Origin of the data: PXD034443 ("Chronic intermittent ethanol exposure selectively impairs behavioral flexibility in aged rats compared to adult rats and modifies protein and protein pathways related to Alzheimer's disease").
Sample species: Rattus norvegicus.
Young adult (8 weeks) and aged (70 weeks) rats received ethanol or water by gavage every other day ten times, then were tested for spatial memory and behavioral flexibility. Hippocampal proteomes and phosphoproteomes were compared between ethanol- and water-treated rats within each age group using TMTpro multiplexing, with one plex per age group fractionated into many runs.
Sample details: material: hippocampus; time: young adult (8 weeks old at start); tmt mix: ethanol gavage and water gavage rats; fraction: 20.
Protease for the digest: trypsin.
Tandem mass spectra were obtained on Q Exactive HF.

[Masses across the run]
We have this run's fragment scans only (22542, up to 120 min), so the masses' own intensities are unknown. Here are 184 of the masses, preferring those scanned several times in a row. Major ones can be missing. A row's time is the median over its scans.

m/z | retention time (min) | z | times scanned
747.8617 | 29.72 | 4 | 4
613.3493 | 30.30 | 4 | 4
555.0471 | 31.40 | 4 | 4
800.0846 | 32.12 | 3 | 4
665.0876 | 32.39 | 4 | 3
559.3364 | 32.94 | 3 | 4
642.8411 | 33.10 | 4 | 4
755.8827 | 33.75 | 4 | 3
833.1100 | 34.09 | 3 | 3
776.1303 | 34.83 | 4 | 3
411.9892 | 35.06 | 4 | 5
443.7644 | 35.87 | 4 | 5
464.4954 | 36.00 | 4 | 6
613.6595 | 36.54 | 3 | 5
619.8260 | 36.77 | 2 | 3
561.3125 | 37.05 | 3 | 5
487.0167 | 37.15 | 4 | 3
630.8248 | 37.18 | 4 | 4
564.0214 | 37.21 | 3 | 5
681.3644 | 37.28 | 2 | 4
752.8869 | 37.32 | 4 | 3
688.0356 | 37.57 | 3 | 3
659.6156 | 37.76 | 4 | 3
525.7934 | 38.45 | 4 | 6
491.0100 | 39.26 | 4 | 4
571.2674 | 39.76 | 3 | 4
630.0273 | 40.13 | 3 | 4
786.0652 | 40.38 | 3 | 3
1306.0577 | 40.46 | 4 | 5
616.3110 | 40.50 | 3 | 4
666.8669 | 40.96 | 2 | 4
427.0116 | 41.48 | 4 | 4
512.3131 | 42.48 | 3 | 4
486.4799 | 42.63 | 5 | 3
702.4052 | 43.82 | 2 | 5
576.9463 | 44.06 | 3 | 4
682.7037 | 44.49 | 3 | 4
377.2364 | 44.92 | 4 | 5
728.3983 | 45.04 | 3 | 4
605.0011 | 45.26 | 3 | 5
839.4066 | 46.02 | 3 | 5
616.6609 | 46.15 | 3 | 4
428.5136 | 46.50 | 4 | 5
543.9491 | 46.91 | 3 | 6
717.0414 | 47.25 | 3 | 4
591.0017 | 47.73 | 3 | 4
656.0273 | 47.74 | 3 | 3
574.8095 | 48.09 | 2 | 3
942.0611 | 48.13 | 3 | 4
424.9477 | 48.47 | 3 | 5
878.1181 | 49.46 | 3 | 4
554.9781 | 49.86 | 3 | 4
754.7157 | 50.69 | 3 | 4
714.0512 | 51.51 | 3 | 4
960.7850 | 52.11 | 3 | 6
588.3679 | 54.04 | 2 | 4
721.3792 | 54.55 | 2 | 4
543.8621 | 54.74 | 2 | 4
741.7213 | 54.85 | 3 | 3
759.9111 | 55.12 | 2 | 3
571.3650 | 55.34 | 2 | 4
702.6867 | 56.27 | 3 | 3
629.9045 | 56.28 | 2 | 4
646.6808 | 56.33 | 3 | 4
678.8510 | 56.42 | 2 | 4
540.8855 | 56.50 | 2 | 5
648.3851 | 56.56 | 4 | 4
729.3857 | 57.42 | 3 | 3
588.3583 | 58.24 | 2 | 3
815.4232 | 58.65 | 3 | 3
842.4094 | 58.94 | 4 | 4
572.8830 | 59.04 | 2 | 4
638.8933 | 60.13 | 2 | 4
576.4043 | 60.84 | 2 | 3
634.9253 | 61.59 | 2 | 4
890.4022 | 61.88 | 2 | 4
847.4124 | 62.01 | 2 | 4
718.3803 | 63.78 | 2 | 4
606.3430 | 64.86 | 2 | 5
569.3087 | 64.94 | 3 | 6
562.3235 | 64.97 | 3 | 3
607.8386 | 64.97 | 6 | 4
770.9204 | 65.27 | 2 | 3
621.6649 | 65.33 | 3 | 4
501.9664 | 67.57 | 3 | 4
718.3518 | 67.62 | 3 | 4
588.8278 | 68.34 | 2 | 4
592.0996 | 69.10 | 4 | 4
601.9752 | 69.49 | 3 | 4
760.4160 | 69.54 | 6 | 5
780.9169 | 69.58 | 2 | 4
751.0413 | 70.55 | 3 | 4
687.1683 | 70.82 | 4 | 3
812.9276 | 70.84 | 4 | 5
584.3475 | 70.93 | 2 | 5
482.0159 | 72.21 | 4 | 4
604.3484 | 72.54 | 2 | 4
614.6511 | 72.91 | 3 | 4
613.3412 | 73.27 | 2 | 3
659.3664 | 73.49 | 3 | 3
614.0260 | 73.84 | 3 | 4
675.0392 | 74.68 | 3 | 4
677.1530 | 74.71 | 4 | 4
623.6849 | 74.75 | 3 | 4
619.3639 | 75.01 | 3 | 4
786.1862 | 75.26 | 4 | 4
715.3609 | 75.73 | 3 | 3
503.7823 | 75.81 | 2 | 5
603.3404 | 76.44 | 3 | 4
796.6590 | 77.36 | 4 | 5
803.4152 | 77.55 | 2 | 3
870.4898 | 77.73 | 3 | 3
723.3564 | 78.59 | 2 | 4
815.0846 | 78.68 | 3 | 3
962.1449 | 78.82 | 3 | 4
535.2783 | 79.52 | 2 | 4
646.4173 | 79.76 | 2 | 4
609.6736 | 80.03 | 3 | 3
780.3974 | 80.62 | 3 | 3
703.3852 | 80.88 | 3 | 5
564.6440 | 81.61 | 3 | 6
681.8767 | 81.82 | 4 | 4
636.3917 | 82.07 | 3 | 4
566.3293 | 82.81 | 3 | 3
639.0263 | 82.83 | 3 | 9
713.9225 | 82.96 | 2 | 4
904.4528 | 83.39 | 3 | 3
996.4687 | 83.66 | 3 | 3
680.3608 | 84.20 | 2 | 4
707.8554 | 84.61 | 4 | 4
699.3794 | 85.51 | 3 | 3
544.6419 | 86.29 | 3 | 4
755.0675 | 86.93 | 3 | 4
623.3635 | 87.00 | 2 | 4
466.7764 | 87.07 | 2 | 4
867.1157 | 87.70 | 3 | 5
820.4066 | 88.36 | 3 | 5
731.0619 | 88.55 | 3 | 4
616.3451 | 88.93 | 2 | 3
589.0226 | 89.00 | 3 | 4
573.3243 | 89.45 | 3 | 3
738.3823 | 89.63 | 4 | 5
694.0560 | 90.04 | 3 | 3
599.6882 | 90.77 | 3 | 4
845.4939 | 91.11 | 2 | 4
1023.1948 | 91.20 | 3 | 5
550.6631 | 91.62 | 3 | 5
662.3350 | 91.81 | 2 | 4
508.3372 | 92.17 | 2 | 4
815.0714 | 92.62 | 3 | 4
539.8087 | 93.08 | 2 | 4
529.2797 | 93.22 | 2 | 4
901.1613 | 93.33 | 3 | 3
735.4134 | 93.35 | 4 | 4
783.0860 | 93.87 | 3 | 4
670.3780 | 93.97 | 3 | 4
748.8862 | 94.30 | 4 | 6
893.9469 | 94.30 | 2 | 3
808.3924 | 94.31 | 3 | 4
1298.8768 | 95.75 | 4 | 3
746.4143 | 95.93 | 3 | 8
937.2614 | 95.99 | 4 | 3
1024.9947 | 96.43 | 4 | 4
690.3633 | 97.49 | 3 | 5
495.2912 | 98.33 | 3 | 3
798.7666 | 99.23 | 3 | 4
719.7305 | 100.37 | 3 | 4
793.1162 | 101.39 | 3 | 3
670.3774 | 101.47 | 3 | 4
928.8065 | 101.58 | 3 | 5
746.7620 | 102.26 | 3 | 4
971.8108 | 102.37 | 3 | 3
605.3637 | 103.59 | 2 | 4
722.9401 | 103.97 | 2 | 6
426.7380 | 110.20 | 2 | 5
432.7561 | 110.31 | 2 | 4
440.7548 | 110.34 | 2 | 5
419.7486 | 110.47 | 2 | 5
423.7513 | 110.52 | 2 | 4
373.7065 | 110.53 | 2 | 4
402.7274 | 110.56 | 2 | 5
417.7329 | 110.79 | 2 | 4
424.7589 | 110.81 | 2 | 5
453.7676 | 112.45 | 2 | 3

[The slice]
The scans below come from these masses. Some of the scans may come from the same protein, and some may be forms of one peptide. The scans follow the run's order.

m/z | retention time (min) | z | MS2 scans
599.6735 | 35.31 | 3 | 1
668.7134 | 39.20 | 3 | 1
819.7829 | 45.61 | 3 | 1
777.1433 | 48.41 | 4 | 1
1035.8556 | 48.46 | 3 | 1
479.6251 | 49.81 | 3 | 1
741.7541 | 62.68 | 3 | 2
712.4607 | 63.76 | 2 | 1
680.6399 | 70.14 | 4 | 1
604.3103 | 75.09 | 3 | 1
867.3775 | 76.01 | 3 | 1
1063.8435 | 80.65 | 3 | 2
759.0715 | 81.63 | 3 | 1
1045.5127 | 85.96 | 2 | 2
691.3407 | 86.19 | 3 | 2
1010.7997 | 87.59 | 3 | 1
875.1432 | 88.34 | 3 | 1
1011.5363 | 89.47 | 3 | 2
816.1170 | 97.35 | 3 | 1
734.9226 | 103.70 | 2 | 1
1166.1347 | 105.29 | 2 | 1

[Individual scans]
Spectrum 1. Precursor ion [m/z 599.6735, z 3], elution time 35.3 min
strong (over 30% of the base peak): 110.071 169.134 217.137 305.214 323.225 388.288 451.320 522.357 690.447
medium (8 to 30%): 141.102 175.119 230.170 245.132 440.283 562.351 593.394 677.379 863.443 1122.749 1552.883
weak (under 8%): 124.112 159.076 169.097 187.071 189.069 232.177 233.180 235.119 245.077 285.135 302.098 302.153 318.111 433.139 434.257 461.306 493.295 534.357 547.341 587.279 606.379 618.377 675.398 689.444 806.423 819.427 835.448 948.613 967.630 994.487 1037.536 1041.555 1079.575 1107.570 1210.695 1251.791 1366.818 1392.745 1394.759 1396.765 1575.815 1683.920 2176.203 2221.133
Proposed peptides:
1. LMGEDEK(+304.21)PAAK(+304.21) (high)
Annotated peaks: 690.447: y4, 217.137: a2, 305.214: tag ion, 522.357: y2, 451.320: y1, 593.394: y3, 1552.883: y9, 677.379: internal DEK(+304.21), 1122.749: y5, 245.132: b2, 1251.791: y6, 1366.818: y7, 675.398: y7-NH3 2+, 302.098: internal GED, 302.153: b3, 1079.575: a7, 1107.570: b7, 433.139: internal MGED, 806.423: internal EDEK(+304.21), 1683.920: y10, 318.111: internal MGE

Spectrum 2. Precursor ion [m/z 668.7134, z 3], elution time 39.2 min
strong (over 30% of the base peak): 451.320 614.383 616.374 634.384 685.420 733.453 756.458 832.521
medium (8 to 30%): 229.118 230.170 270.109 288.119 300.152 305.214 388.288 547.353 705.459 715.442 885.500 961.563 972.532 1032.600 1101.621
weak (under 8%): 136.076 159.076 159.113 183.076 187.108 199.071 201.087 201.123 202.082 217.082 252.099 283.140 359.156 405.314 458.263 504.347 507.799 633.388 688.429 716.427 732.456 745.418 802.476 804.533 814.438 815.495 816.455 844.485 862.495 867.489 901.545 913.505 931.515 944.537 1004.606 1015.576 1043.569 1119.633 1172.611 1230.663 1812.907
Proposed peptides:
1. K(+304.21)NSVVEASEAAYK(+304.21) (fairly high)
2. (+304.21)-KNSVVEASEAAYK(+304.21) (very low)
Annotated peaks for the first candidate: 614.383: y2, 685.420: y3, 451.320: y1, 733.453: b4, 634.384: b3, 756.458: y4, 832.521: b5, 616.374: b3-H2O, 961.563: b6, 715.442: b4-H2O, 547.353: b2, 1032.600: b7, 705.459: a4, 972.532: y6, 229.118: internal VE, 305.214: tag ion, 885.500: y5, 288.119: internal EAS, 270.109: internal EAS-H2O, 1101.621: b8-H2O, 1043.569: y7, 217.082: internal SE, 1015.576: b7-NH3, 136.076: immonium Y, 1119.633: b8, 1230.663: b9-H2O, 201.087: internal EA, 944.537: b6-NH3, 1172.611: y8, 201.123: internal VE-CO, 1004.606: a7, 405.314: a1, 199.071: internal SE-H2O, 716.427: b4-NH3, 183.076: internal EA-H2O, 202.082: internal NS, 359.156: internal ASEA, 159.113: internal SV-CO, 867.489: y5-H2O, 815.495: b5-NH3, 507.799: b7-H2O 2+, 187.108: internal SV, 159.076: internal AS

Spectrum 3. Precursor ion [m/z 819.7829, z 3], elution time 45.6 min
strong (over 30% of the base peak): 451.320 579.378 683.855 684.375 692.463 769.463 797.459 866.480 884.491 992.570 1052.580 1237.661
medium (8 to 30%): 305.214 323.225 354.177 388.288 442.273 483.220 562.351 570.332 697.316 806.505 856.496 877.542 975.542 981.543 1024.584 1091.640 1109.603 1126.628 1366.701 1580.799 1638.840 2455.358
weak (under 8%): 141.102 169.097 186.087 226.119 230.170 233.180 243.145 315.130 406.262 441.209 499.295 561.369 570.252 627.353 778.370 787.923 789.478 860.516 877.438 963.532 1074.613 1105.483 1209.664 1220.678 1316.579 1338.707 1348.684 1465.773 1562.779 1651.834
Proposed peptides:
1. (+304.21)-HGAGGISPAGQEVDANLQK(+304.21) (high)
Annotated peaks: 884.491: b7, 866.480: b7-H2O, 797.459: b6, 451.320: y1, 579.378: y2, 684.375: b5, 1052.580: b9, 1237.661: b11, 992.570: y6, 692.463: y3, 683.855: b12 2+, 769.463: a6, 806.505: y4, 1109.603: b10, 1580.799: b14, 877.542: y5, 442.273: b1, 1091.640: y7, 562.351: y2-NH3, 354.177: internal PAGQ, 483.220: internal PAGQE, 570.332: b3, 981.543: b8, 305.214: tag ion, 975.542: y6-NH3, 856.496: a7, 1366.701: b12, 1024.584: a9, 169.097: internal PA, 1220.678: y8, 1465.773: b13, 1348.684: b12-H2O, 789.478: y4-NH3, 627.353: b4, 499.295: b2, 186.087: internal GQ, 1209.664: a11, 1338.707: a12, 226.119: internal PAG, 963.532: b8-H2O, 315.130: internal GQE, 561.369: y2-H2O, 1651.834: b15, 1074.613: y7-NH3, 860.516: y5-NH3, 1562.779: b14-H2O, 141.102: internal PA-CO

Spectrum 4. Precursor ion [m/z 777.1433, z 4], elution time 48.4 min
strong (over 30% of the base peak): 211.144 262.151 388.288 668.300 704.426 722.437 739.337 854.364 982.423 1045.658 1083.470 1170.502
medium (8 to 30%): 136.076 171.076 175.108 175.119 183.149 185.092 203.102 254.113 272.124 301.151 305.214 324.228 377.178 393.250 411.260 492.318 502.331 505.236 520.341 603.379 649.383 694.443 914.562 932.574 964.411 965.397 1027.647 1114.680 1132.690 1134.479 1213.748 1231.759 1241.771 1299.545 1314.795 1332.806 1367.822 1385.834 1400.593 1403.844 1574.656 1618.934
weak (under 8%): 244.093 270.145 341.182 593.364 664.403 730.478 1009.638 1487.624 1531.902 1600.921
Proposed peptides:
1. TTSK(+304.21)PLISVTAQSSTESTQDAYQDSR (high)
Annotated peaks: 854.364: y7, 722.437: b4, 739.337: y6, 262.151: y2, 668.300: y5, 982.423: y8, 1170.502: y10, 211.144: internal PL, 704.426: b4-H2O, 1045.658: b7, 1083.470: y9, 505.236: y4, 183.149: internal PL-CO, 502.331: internal SK(+304.21)-H2O, 520.341: internal SK(+304.21), 305.214: tag ion, 932.574: b6, 965.397: y8-NH3, 324.228: internal PLI, 1213.748: b9-H2O, 377.178: y3, 1027.647: b7-H2O, 203.102: b2, 136.076: immonium Y, 1299.545: y11, 1618.934: b13, 1314.795: b10-H2O, 1385.834: b11-H2O, 175.108: a2, 1332.806: b10, 694.443: a4, 1231.759: b9, 1132.690: b8, 1114.680: b8-H2O, 1403.844: b11, 964.411: y8-H2O, 914.562: b6-H2O, 175.119: y1, 1400.593: y12, 185.092: b2-H2O, 1574.656: y14, 272.124: b3-H2O, 301.151: internal TAQ, 411.260: internal PLIS, 1531.902: b12, 244.093: internal QD, 730.478: internal SK(+304.21)PL, 1600.921: b13-H2O, 1487.624: y13

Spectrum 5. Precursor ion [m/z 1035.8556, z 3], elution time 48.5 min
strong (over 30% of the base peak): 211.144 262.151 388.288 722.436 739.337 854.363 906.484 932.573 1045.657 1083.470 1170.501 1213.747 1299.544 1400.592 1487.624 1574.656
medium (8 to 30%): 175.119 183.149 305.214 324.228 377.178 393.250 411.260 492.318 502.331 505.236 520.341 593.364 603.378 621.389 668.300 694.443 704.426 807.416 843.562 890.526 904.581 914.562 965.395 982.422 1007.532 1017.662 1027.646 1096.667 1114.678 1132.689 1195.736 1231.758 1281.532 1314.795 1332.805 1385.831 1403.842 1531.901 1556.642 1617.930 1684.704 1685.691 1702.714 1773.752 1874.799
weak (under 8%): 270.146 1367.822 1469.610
The same neutral mass as scan 4, at another charge and at about the same time. Recurring here: that scan's y7, y8, y9, y10, y11, y12, y13 and y14.
Proposed peptides:
1. TTSK(+304.21)PLISVTAQSSTESTQDAYQDSR (high)
Annotated peaks: 722.436: b4, 1170.501: y10, 1574.656: y14, 739.337: y6, 262.151: y2, 1045.657: b7, 1487.624: y13, 1400.592: y12, 211.144: internal PL, 1299.544: y11, 932.573: b6, 1083.470: y9, 854.363: y7, 1213.747: b9-H2O, 704.426: b4-H2O, 668.300: y5, 982.422: y8, 1132.689: b8, 1702.714: y15, 183.149: internal PL-CO, 1114.678: b8-H2O, 505.236: y4, 324.228: internal PLI, 1332.805: b10, 1874.799: y17, 1231.758: b9, 1773.752: y16, 520.341: internal SK(+304.21), 1027.646: b7-H2O, 1685.691: y15-NH3, 1385.831: b11-H2O, 1314.795: b10-H2O, 502.331: internal SK(+304.21)-H2O, 305.214: tag ion, 377.178: y3, 1403.842: b11, 694.443: a4, 1017.662: a7, 904.581: a6, 1556.642: y14-H2O, 621.389: internal TSK(+304.21), 411.260: internal PLIS, 1281.532: y11-H2O, 603.378: internal TSK(+304.21)-H2O, 914.562: b6-H2O, 1531.901: b12, 1684.704: y15-H2O, 175.119: y1, 965.395: y8-NH3, 1469.610: y13-H2O

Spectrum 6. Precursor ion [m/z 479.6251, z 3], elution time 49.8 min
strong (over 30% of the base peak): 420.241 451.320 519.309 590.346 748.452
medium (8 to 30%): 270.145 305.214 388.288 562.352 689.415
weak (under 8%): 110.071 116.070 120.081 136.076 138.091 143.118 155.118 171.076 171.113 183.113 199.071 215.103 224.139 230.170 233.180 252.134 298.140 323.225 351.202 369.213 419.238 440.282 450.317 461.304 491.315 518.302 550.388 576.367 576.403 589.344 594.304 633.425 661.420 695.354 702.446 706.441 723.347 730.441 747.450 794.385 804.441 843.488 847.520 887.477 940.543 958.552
Proposed peptides:
1. (+304.21)-DVAVDT(-18.01)VK(+304.21) (fairly high)
Annotated peaks: 590.346: b3, 451.320: y1, 519.309: b2, 748.452: y4, 420.241: b1, 689.415: b4, 305.214: tag ion, 562.352: a3, 183.113: internal T(-18.01)V, 661.420: a4, 491.315: a2, 804.441: b5, 550.388: y2, 847.520: y5, 155.118: internal T(-18.01)V-CO, 298.140: internal VDT(-18.01), 887.477: b6, 143.118: internal VA-CO, 199.071: internal DT(-18.01), 633.425: y3, 215.103: internal VD, 730.441: y4-H2O, 171.113: internal VA, 171.076: internal DT(-18.01)-CO

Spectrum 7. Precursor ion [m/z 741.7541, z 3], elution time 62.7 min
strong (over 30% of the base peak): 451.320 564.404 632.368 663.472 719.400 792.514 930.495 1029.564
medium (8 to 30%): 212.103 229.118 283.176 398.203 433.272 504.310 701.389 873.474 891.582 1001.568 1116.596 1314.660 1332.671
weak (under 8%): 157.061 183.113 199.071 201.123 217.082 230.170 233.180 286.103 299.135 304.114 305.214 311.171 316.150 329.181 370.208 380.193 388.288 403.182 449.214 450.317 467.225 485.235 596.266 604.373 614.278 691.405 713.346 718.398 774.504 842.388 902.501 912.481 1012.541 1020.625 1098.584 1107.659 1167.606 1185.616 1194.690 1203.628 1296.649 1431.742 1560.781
Proposed peptides:
1. (+304.21)-QAQSPGGVSSEVEVLK(+304.21) (high)
Annotated peaks: 719.400: b4, 564.404: y2, 451.320: y1, 1029.564: b8, 632.368: b3, 930.495: b7, 792.514: y4, 663.472: y3, 1116.596: b9, 701.389: b4-H2O, 891.582: y5, 433.272: b1, 873.474: b6, 1332.671: b11, 504.310: b2, 398.203: internal PGGVS, 1001.568: a8, 229.118: internal EV, 1314.660: b11-H2O, 212.103: internal PGG, 311.171: internal PGGV, 286.103: internal SSE-H2O, 1098.584: b9-H2O, 774.504: y4-H2O, 691.405: a4, 1185.616: b10-H2O, 201.123: internal EV-CO, 304.114: internal SSE, 217.082: internal SE, 1194.690: y8, 1203.628: b10, 912.481: b7-H2O, 305.214: tag ion, 299.135: internal SPGG, 604.373: a3, 1020.625: y6, 485.235: internal PGGVSS, 199.071: internal SE-H2O, 902.501: a7, 316.150: internal SEV, 1012.541: b8-NH3, 403.182: internal VSSE, 1107.659: y7, 1431.742: b12, 1560.781: b13

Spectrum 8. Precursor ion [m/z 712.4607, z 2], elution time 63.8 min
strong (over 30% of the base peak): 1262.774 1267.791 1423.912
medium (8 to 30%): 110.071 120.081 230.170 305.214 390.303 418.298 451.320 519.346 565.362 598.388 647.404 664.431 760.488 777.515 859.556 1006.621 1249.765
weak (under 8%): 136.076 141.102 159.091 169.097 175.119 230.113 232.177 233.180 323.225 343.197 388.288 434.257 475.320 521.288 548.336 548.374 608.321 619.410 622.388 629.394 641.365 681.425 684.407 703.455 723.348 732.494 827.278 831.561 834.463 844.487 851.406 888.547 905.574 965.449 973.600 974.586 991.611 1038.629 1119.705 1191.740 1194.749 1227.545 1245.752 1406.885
Proposed peptides:
1. (+304.21)-LTQLVNK(+304.21) (high)
Annotated peaks: 1423.912: precursor, 760.488: b4, 565.362: y2, 859.556: b5, 418.298: b1, 647.404: b3, 451.320: y1, 664.431: y3, 305.214: tag ion, 1006.621: y6, 777.515: y4, 519.346: b2, 390.303: a1, 973.600: b6, 905.574: y5, 732.494: a4, 629.394: b3-H2O, 619.410: a3, 888.547: y5-NH3, 703.455: precursor-H2O 2+, 831.561: a5, 343.197: internal TQL, 548.336: y2-NH3

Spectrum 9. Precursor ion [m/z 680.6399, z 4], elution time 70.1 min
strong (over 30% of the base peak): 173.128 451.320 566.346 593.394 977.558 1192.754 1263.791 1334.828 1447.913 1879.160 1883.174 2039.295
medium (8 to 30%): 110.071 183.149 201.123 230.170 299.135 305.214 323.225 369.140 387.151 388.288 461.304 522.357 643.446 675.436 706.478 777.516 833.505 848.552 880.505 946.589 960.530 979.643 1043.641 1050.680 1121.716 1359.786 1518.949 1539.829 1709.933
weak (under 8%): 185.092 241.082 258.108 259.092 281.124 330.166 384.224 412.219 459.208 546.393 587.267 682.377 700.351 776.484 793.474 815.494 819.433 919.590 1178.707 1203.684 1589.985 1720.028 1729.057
Proposed peptides:
1. SIEEQLGTEIK(+304.21)PIPSNIDK(+304.21) (high)
Annotated peaks: 566.346: y2, 451.320: y1, 977.558: y6, 173.128: a2, 305.214: tag ion, 299.135: internal PSN, 201.123: b2, 643.446: internal IK(+304.21)P, 880.505: y5, 675.436: internal EIK(+304.21), 960.530: y6-NH3, 369.140: internal EEQ-H2O, 387.151: internal EEQ, 793.474: y4, 281.124: internal PSN-H2O, 330.166: b3, 412.219: internal IPSN, 587.267: b5, 459.208: b4, 700.351: b6, 776.484: internal TEIK(+304.21)

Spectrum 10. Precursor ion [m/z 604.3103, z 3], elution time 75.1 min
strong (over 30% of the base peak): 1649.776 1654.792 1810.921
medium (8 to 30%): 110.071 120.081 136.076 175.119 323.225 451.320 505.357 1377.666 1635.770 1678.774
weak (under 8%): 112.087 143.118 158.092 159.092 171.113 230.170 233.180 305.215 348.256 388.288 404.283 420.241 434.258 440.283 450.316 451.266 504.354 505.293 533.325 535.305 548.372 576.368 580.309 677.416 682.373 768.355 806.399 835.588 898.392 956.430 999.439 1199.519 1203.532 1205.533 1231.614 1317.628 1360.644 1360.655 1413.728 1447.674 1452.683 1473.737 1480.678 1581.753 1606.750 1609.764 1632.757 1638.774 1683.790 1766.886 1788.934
Proposed peptides:
1. (+304.21)-ETFLTSPEELYR and a sodium ion in place of a proton (+21.982 Da), position not fixed by the fragments (fairly high)
Annotated peaks: 1810.921: precursor, 175.119: y1, 120.081: immonium F, 1377.666: y11, 136.076: immonium Y, 305.215: tag ion, 1360.655: b9, 451.266: y3, 682.373: b3, 999.439: y8-NH3, 580.309: y4, 434.258: b1, 898.392: y7-NH3, 535.305: b2, 1360.644: y11-NH3, 1473.737: b10, 112.087: immonium R-NH3, 158.092: y1-NH3, 1231.614: b8

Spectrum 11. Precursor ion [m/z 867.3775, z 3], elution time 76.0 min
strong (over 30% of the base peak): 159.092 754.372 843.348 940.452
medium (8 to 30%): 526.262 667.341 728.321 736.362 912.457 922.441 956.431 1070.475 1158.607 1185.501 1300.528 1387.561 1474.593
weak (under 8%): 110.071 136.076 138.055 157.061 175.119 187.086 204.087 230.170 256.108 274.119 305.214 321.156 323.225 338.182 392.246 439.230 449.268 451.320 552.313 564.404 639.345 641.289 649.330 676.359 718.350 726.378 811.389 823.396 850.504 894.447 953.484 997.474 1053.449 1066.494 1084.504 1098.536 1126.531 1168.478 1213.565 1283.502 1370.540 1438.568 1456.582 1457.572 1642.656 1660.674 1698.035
Proposed peptides:
1. (+304.21)-SGMSSWWSSDDNLDSDSTYR (high)
Annotated peaks: 159.092: immonium W, 754.372: b5, 940.452: b6, 843.348: y7, 728.321: y6, 736.362: b5-H2O, 1474.593: y13, 912.457: a6, 526.262: y4, 667.341: b4, 922.441: b6-H2O, 1387.561: y12, 1070.475: y9, 1185.501: y10, 956.431: y8, 1300.528: y11, 175.119: y1, 726.378: a5, 1126.531: b7, 1457.572: y13-NH3, 649.330: b4-H2O, 449.268: b2, 641.289: y5, 1660.674: y14, 1098.536: a7, 392.246: b1, 338.182: y2, 1370.540: y12-NH3, 552.313: a3, 274.119: internal SW, 439.230: y3, 305.214: tag ion, 1053.449: y9-NH3, 1283.502: y11-NH3, 1456.582: y13-H2O, 639.345: a4, 1642.656: y14-H2O, 1168.478: y10-NH3, 1213.565: b8, 136.076: immonium Y, 321.156: y2-NH3, 256.108: internal SW-H2O

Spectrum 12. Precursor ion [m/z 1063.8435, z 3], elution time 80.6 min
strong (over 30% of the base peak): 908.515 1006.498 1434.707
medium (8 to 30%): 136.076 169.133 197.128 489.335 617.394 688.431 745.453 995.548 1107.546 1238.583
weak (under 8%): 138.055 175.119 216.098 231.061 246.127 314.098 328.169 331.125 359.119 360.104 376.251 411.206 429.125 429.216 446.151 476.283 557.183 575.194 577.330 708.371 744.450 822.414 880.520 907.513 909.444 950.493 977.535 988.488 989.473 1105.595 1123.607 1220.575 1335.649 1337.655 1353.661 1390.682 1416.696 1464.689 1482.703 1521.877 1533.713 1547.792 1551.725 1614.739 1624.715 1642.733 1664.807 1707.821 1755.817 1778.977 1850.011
Proposed peptides:
1. (+304.21)-AIQAGYSQDDEC(+57.02)IPVMTPSNMTSTIR (high)
Annotated peaks: 1434.707: y13, 1006.498: y9, 908.515: b6, 745.453: b5, 1107.546: y10, 1238.583: y11, 688.431: b4, 617.394: b3, 995.548: b7, 169.133: internal PV-CO, 197.128: internal PV, 489.335: b2, 136.076: immonium Y, 880.520: a6, 1642.733: b12, 1482.703: b11, 1123.607: b8, 376.251: b1, 1353.661: b10, 1416.696: y13-H2O, 446.151: internal SQDD, 1337.655: y12, 1755.817: b13, 175.119: y1, 328.169: internal PVM, 1105.595: b8-H2O, 1547.792: y14, 429.216: internal PVMT, 216.098: internal SQ, 909.444: y8, 1335.649: b10-H2O, 977.535: b7-H2O, 331.125: internal SQD, 577.330: y5, 1614.739: a12, 989.473: y9-NH3, 476.283: y4, 1220.575: y11-H2O, 822.414: y7, 359.119: internal QDD, 360.104: internal DDE, 1464.689: b11-H2O, 708.371: y6, 1707.821: y15, 231.061: internal DD, 1624.715: b12-H2O, 988.488: y9-H2O

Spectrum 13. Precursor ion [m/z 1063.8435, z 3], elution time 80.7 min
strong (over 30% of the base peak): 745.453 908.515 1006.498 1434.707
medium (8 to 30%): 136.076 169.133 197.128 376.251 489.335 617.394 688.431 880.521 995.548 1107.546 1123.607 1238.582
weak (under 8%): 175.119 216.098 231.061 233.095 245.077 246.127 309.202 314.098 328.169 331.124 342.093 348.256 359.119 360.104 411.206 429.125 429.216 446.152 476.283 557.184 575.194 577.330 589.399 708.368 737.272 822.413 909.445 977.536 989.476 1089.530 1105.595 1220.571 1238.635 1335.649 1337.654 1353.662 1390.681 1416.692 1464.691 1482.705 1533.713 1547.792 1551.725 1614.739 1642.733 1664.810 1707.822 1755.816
Same precursor as scan 12 and at about the same time. Shared peaks include scan 12's y8, y9, y10, y11, y12, y13, y14 and y15.
Proposed peptides:
1. (+304.21)-AIQAGYSQDDEC(+57.02)IPVMTPSNMTSTIR (high)
Annotated peaks: 1434.707: y13, 1006.498: y9, 908.515: b6, 745.453: b5, 1107.546: y10, 1238.582: y11, 688.431: b4, 617.394: b3, 995.548: b7, 489.335: b2, 169.133: internal PV-CO, 197.128: internal PV, 880.521: a6, 136.076: immonium Y, 376.251: b1, 1123.607: b8, 1642.733: b12, 1416.692: y13-H2O, 1482.705: b11, 1353.662: b10, 1337.654: y12, 175.119: y1, 446.152: internal SQDD, 328.169: internal PVM, 977.536: b7-H2O, 909.445: y8, 1755.816: b13, 1547.792: y14, 429.216: internal PVMT, 216.098: internal SQ, 1105.595: b8-H2O, 331.124: internal SQD, 989.476: y9-NH3, 577.330: y5, 1220.571: y11-H2O, 1614.739: a12, 822.413: y7, 1335.649: b10-H2O, 360.104: internal DDE, 1464.691: b11-H2O, 708.368: y6, 476.283: y4, 359.119: internal QDD, 1089.530: y10-H2O, 231.061: internal DD, 1707.822: y15, 245.077: internal DE, 348.256: a1, 342.093: internal DDE-H2O, 1238.635: b9, 589.399: a3, 233.095: internal MT

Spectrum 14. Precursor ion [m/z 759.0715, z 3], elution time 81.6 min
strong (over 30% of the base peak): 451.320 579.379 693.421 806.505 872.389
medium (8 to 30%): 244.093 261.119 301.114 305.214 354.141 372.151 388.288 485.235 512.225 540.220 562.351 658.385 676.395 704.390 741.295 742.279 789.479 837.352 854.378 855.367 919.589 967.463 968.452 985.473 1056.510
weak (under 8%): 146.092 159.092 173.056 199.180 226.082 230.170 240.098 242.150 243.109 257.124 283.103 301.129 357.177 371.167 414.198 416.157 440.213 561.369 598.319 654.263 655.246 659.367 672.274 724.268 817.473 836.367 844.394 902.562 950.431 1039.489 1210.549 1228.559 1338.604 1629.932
Proposed peptides:
1. QQNWDSLIAGDQLINQK(+304.21) (high)
Annotated peaks: 693.421: y3, 451.320: y1, 806.505: y4, 872.389: b7, 579.379: y2, 985.473: b8, 676.395: y3-NH3, 244.093: internal DQ, 854.378: b7-H2O, 372.151: internal AGDQ, 855.367: b7-NH3, 562.351: y2-NH3, 789.479: y4-NH3, 301.114: internal GDQ, 968.452: b8-NH3, 354.141: b3-NH3, 540.220: b4-NH3, 742.279: b6-NH3, 1056.510: b9, 305.214: tag ion, 919.589: y5, 741.295: b6-H2O, 967.463: b8-H2O, 357.177: internal DQL, 655.246: b5-NH3, 257.124: b2, 173.056: internal GD, 1338.604: b12-H2O, 561.369: y2-H2O, 240.098: b2-NH3, 1039.489: b9-NH3, 414.198: internal GDQL, 1210.549: b11-H2O, 159.092: immonium W, 672.274: b5, 654.263: b5-H2O, 243.109: internal QN, 371.167: b3, 301.129: internal NW, 242.150: internal QL, 416.157: internal NWD, 902.562: y5-NH3, 1228.559: b11, 844.394: a7

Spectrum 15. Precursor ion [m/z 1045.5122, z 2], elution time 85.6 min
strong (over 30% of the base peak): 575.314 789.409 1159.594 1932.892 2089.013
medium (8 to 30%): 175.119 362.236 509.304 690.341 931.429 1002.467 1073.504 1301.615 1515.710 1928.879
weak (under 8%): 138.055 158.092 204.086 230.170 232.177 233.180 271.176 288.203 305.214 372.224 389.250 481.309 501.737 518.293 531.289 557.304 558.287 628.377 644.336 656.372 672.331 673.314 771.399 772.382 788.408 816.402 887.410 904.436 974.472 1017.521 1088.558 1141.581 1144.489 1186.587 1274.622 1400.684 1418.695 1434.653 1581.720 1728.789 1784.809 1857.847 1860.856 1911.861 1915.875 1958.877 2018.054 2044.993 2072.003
Proposed peptides:
1. (+304.21)-GFFC(+57.02)DAALDVDGETLR (high)
Annotated peaks: 575.314: y5, 789.409: y7, 1159.594: y11, 690.341: y6, 931.429: b5, 1301.615: b9, 1073.504: b7, 175.119: y1, 1002.467: b6, 1515.710: b11, 509.304: b2, 362.236: b1, 656.372: b3, 389.250: y3, 1186.587: b8, 904.436: y8, 1434.653: y13, 1581.720: y14, 672.331: y6-H2O, 1088.558: y10, 1400.684: b10, 481.309: a2, 673.314: y6-NH3, 1274.622: y12, 816.402: b4, 1017.521: y9, 628.377: a3, 305.214: tag ion, 1728.789: y15, 288.203: y2, 1784.809: b14-H2O, 788.408: a4, 271.176: y2-NH3, 372.224: y3-NH3, 771.399: y7-H2O, 772.382: y7-NH3, 558.287: y5-NH3, 887.410: y8-NH3, 557.304: y5-H2O, 1141.581: y11-H2O, 158.092: y1-NH3, 974.472: a6, 518.293: y4

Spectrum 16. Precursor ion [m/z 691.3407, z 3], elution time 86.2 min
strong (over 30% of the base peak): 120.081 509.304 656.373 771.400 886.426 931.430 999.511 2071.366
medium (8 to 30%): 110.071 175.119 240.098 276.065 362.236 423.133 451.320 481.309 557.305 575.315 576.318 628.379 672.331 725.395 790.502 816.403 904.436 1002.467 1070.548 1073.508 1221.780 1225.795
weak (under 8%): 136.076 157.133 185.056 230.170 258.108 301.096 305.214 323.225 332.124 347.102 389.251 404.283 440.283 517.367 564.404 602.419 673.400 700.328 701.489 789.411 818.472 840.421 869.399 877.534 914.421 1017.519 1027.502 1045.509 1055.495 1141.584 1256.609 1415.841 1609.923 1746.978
Proposed peptides: no confident match

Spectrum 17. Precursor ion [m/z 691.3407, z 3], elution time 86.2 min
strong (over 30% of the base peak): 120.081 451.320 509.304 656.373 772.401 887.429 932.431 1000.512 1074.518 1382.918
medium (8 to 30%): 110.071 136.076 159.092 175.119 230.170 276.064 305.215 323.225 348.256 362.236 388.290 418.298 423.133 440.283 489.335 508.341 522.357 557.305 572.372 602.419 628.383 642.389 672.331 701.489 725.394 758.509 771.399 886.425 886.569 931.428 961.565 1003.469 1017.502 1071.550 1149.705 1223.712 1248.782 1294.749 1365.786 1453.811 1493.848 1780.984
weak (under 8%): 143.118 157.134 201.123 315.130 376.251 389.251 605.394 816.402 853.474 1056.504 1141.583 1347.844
Relative to scan 15, this peptide measures about 18.01 Da lighter. Recurring here: scan 15's b1, b2, b3, b4, b5, y1 and y3. Moved by the same mass: that scan's y5 to 557.305, y6 to 672.331, y7 to 771.399, y8 to 886.425, y11 to 1141.583.
Proposed peptides:
1. (+304.21)-GFFC(+57.02)DAALDVDGE(-18.01)TLR (medium)
2. (+304.21)-GFFC(+57.02)DAALDVDGET(-18.01)LR (very low)
Annotated peaks for the first candidate: 120.081: immonium F, 656.373: b3, 509.304: b2, 175.119: y1, 672.331: y6, 886.425: y8, 305.215: tag ion, 771.399: y7, 557.305: y5, 931.428: b5, 362.236: b1, 628.383: a3, 423.133: internal FC(+57.02)D, 389.251: y3, 816.402: b4, 1141.583: y11

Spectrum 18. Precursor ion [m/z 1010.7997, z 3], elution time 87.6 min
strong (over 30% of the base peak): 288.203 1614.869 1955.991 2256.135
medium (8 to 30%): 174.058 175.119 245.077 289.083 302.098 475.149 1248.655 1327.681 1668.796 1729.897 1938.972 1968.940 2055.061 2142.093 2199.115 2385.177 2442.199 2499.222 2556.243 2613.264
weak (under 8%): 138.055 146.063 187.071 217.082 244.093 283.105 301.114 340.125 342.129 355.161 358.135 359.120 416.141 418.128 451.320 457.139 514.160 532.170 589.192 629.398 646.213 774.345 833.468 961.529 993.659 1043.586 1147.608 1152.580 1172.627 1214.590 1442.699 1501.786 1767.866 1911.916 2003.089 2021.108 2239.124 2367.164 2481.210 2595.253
Proposed peptides:
1. (+42.01)-MDEGGGGEGGSVPEDLSLEEREELLDIR (high)
Annotated peaks: 1955.991: y16, 288.203: y2, 2256.135: y20, 1614.869: y13, 2199.115: y19, 2442.199: y22, 2613.264: y25, 2499.222: y23, 2055.061: y17, 2556.243: y24, 245.077: internal DE, 2142.093: y18, 2385.177: y21, 289.083: b2, 175.119: y1, 174.058: b1, 302.098: internal DEG, 1938.972: y16-NH3, 475.149: b4, 1729.897: y14, 532.170: b5, 418.128: b3, 146.063: a1, 589.192: b6, 1172.627: y9, 2239.124: y20-NH3, 2367.164: y21-H2O, 1501.786: y12, 457.139: b4-H2O, 244.093: internal EGG, 514.160: b5-H2O, 646.213: b7, 187.071: internal EG, 629.398: y5, 342.129: internal PED, 2595.253: y25-H2O, 217.082: internal DE-CO, 359.120: internal DEGG, 1043.586: y8, 2481.210: y23-H2O, 301.114: internal EGGG

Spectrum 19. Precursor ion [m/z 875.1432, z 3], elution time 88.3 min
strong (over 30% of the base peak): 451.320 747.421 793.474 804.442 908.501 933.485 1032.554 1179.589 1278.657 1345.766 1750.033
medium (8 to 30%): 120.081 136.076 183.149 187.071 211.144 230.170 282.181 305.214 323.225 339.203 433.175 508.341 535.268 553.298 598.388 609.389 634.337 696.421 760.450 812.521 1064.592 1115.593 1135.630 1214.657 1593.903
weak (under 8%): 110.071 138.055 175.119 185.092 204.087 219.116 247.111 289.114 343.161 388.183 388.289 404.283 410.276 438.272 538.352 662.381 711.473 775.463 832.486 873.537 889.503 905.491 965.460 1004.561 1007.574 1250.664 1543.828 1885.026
Proposed peptides:
1. (+304.21)-DDVIGEVM(+15.99)VPLAGVDPSTGK(+304.21) (high)
Annotated peaks: 793.474: y5, 933.485: b6, 747.421: b4, 1032.554: b7, 1179.589: b8, 908.501: y6, 451.320: y1, 1345.766: y11, 804.442: b5, 1278.657: b9, 634.337: b3, 1064.592: y8, 508.341: y2, 553.298: internal PLAGVD, 183.149: internal PL-CO, 609.389: y3, 1115.593: b8-CH4SO, 211.144: internal PL, 696.421: y4, 282.181: internal PLA, 1135.630: y9, 535.268: b2, 187.071: internal GE, 339.203: internal PLAG, 433.175: internal GEVM(+15.99), 1214.657: b9-CH4SO, 305.214: tag ion, 905.491: a6, 247.111: internal VM(+15.99), 1250.664: a9, 438.272: internal PLAGV, 219.116: internal VM(+15.99)-CO, 775.463: y5-H2O, 1004.561: a7, 185.092: internal PS, 1007.574: y7, 343.161: internal AGVD

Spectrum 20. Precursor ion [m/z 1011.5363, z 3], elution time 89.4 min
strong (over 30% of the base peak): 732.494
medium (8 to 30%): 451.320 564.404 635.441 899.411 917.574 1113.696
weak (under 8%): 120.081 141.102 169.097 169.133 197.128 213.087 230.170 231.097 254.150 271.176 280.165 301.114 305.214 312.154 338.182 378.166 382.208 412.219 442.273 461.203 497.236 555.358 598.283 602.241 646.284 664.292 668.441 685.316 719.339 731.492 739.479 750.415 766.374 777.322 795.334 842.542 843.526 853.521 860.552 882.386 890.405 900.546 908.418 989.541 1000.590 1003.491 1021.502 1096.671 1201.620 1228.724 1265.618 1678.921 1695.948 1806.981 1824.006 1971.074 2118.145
Proposed peptides:
1. TEFTQGMILPTVNGESVDPVGQPALK(+304.21) (high)
Annotated peaks: 732.494: y4, 451.320: y1, 1113.696: y8, 917.574: y6, 564.404: y2, 635.441: y3, 169.133: internal PV-CO, 382.208: internal PVGQ, 777.322: b7-H2O, 908.418: b8, 795.334: b7, 890.405: b8-H2O, 1228.724: y9, 197.128: internal PV, 231.097: b2, 169.097: internal PA, 598.283: internal PTVNGE, 141.102: internal PA-CO, 120.081: immonium F, 412.219: internal PTVN, 843.526: y5-NH3, 1021.502: b9, 664.292: b6, 900.546: y6-NH3, 1003.491: b9-H2O, 301.114: internal NGE, 312.154: internal VDP, 378.166: b3, 646.284: b6-H2O, 860.552: y5, 254.150: internal PVG, 1096.671: y8-NH3, 213.087: b2-H2O, 305.214: tag ion, 461.203: b4-H2O

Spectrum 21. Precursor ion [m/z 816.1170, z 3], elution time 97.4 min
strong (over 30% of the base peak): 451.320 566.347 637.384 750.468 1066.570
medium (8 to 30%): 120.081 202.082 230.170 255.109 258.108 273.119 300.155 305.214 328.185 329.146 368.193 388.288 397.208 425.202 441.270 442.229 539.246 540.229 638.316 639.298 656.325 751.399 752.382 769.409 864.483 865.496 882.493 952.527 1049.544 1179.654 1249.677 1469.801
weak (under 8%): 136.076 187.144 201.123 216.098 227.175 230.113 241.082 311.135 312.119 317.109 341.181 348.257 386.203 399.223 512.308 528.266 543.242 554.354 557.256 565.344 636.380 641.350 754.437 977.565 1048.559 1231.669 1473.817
Proposed peptides:
1. QEAIDVLLLGNTLNSDLADK(+304.21) (high)
Annotated peaks: 637.384: y3, 566.347: y2, 451.320: y1, 1066.570: y7, 750.468: y4, 952.527: y6, 769.409: b7, 865.496: y5, 882.493: b8, 329.146: b3, 656.325: b6, 540.229: b5-NH3, 258.108: b2, 328.185: internal IDV, 639.298: b6-NH3, 864.483: b8-H2O, 751.399: b7-H2O, 273.119: internal GNT, 539.246: b5-H2O, 300.155: internal AID, 1049.544: y7-NH3, 638.316: b6-H2O, 305.214: tag ion, 441.270: internal IDVL, 255.109: internal GNT-H2O, 425.202: b4-NH3, 752.382: b7-NH3, 1249.677: b12-H2O, 442.229: b4, 202.082: internal NS, 1179.654: y8, 230.113: a2, 557.256: b5, 386.203: internal LGNT, 317.109: internal NSD, 312.119: b3-NH3, 311.135: b3-H2O, 977.565: b9-H2O, 227.175: internal LL, 216.098: internal NT, 1048.559: y7-H2O, 399.223: internal AIDV, 241.082: b2-NH3

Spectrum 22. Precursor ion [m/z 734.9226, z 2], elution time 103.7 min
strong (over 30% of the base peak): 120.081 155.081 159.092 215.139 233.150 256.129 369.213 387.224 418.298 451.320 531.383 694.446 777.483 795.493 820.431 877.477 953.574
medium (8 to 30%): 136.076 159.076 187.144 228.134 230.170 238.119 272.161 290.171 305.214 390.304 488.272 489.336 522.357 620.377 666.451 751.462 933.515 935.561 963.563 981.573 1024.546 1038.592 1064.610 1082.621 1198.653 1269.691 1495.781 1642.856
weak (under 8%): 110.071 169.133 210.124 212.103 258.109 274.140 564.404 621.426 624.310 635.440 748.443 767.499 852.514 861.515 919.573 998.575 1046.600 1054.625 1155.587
Proposed peptides:
1. (+304.21)-ILYTWTPGTL (high)
Annotated peaks: 795.493: b4, 387.224: y4, 418.298: b1, 694.446: b3, 531.383: b2, 256.129: internal TPG, 369.213: y4-H2O, 777.483: b4-H2O, 155.081: internal PG, 159.092: immonium W, 215.139: y2-H2O, 953.574: a5, 233.150: y2, 272.161: y3-H2O, 390.304: a1, 981.573: b5, 1082.621: b6, 136.076: immonium Y, 305.214: tag ion, 963.563: b5-H2O, 159.076: internal GT, 666.451: a3, 1064.610: b6-H2O, 238.119: internal TPG-H2O, 290.171: y3, 488.272: y5, 767.499: a4, 1054.625: a6

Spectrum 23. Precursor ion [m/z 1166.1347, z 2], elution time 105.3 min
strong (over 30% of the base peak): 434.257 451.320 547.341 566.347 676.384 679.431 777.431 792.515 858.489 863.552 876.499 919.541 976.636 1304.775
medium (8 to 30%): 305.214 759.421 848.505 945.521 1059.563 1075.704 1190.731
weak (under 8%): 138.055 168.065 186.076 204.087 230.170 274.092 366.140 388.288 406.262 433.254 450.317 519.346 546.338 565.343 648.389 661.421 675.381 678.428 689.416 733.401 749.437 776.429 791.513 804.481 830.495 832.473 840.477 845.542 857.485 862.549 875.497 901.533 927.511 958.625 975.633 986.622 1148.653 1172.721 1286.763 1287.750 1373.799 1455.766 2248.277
Proposed peptides:
1. (+304.21)-ELETVC(+47.98)NDVLALLDK(+304.21) (fairly high)
Annotated peaks: 876.499: b5, 777.431: b4, 676.384: b3, 863.552: y5, 434.257: b1, 976.636: y6, 679.431: y3, 792.515: y4, 451.320: y1, 566.347: y2, 547.341: b2, 858.489: b5-H2O, 1304.775: y9, 1190.731: y8, 759.421: b4-H2O, 1075.704: y7, 848.505: a5, 305.214: tag ion, 648.389: a3, 406.262: a1, 749.437: a4, 519.346: a2, 1455.766: y10, 1287.750: y9-NH3, 845.542: y5-H2O, 958.625: y6-H2O, 1286.763: y9-H2O, 661.421: y3-H2O, 1172.721: y8-H2O

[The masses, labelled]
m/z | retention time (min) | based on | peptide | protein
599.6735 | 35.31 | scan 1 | LMGEDEK(+304.21)PAAK(+304.21) | Pfdn2
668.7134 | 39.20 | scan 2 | K(+304.21)NSVVEASEAAYK(+304.21) (site uncertain) | Ywhah
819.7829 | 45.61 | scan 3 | (+304.21)-HGAGGISPAGQEVDANLQK(+304.21) | Mtx3
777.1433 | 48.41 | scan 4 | TTSK(+304.21)PLISVTAQSSTESTQDAYQDSR | Dlgap2
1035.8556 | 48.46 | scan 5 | TTSK(+304.21)PLISVTAQSSTESTQDAYQDSR | Dlgap2
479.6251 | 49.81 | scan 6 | (+304.21)-DVAVDT(-18.01)VK(+304.21) | Synj1
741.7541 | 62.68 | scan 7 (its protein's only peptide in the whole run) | (+304.21)-QAQSPGGVSSEVEVLK(+304.21) | Ppfia3 (rests on one peptide)
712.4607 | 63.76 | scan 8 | (+304.21)-LTQLVNK(+304.21) | Mtx3
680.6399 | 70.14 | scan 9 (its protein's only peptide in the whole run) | SIEEQLGTEIK(+304.21)PIPSNIDK(+304.21) | Ddx6 (rests on one peptide)
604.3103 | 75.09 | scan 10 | (+304.21)-ETFLTSPEELYR, carrying a sodium ion in place of a proton (+21.982 Da) at an undetermined site | Ahsa1
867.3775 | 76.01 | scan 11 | (+304.21)-SGMSSWWSSDDNLDSDSTYR | Dlgap2
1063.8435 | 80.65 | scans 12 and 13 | (+304.21)-AIQAGYSQDDEC(+57.02)IPVMTPSNMTSTIR | Dlgap2
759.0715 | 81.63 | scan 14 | QQNWDSLIAGDQLINQK(+304.21) | Synj1
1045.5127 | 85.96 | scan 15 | (+304.21)-GFFC(+57.02)DAALDVDGETLR | Icam5
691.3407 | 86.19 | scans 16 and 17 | (+304.21)-GFFC(+57.02)DAALDVDGE(-18.01)TLR (site uncertain) | Icam5
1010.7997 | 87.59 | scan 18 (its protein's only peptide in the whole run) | (+42.01)-MDEGGGGEGGSVPEDLSLEEREELLDIR | Cyth3 (rests on one peptide)
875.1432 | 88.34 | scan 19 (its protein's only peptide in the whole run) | (+304.21)-DDVIGEVM(+15.99)VPLAGVDPSTGK(+304.21) | Syt11 (rests on one peptide)
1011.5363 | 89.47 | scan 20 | TEFTQGMILPTVNGESVDPVGQPALK(+304.21) | Ahsa1
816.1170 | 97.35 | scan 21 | QEAIDVLLLGNTLNSDLADK(+304.21) | Synj1
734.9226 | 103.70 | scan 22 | (+304.21)-ILYTWTPGTL | Synj1
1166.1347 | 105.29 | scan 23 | (+304.21)-ELETVC(+47.98)NDVLALLDK(+304.21) | Ywhah

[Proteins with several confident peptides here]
- Scans 2 and 23: 2 peptides of 14-3-3 protein eta (Ywhah, P68511). These scans cover residues 92-106 and 143-155 of its 246 residues.
- Scans 3 and 8: 2 peptides of Metaxin (Mtx3, A0ABK0LPS2). These scans cover residues 243-268 of its 311 residues.
- Scans 4, 5, 11, 12 and 13: 3 peptides of Disks large-associated protein 2 (Dlgap2, P97837). These scans cover residues 294-313, 578-603 and 624-649 of its 1059 residues.
- Scans 6, 14, 21 and 22: 4 peptides of Synaptojanin-1 (Synj1, Q62910). These scans cover residues 473-492, 652-659, 748-764 and 837-846 of its 1574 residues.
- Scans 10 and 20: 2 peptides of Activator of 90 kDa heat shock protein ATPase homolog 1 (Ahsa1, M0R811). These scans cover residues 157-182 and 213-224 of its 338 residues.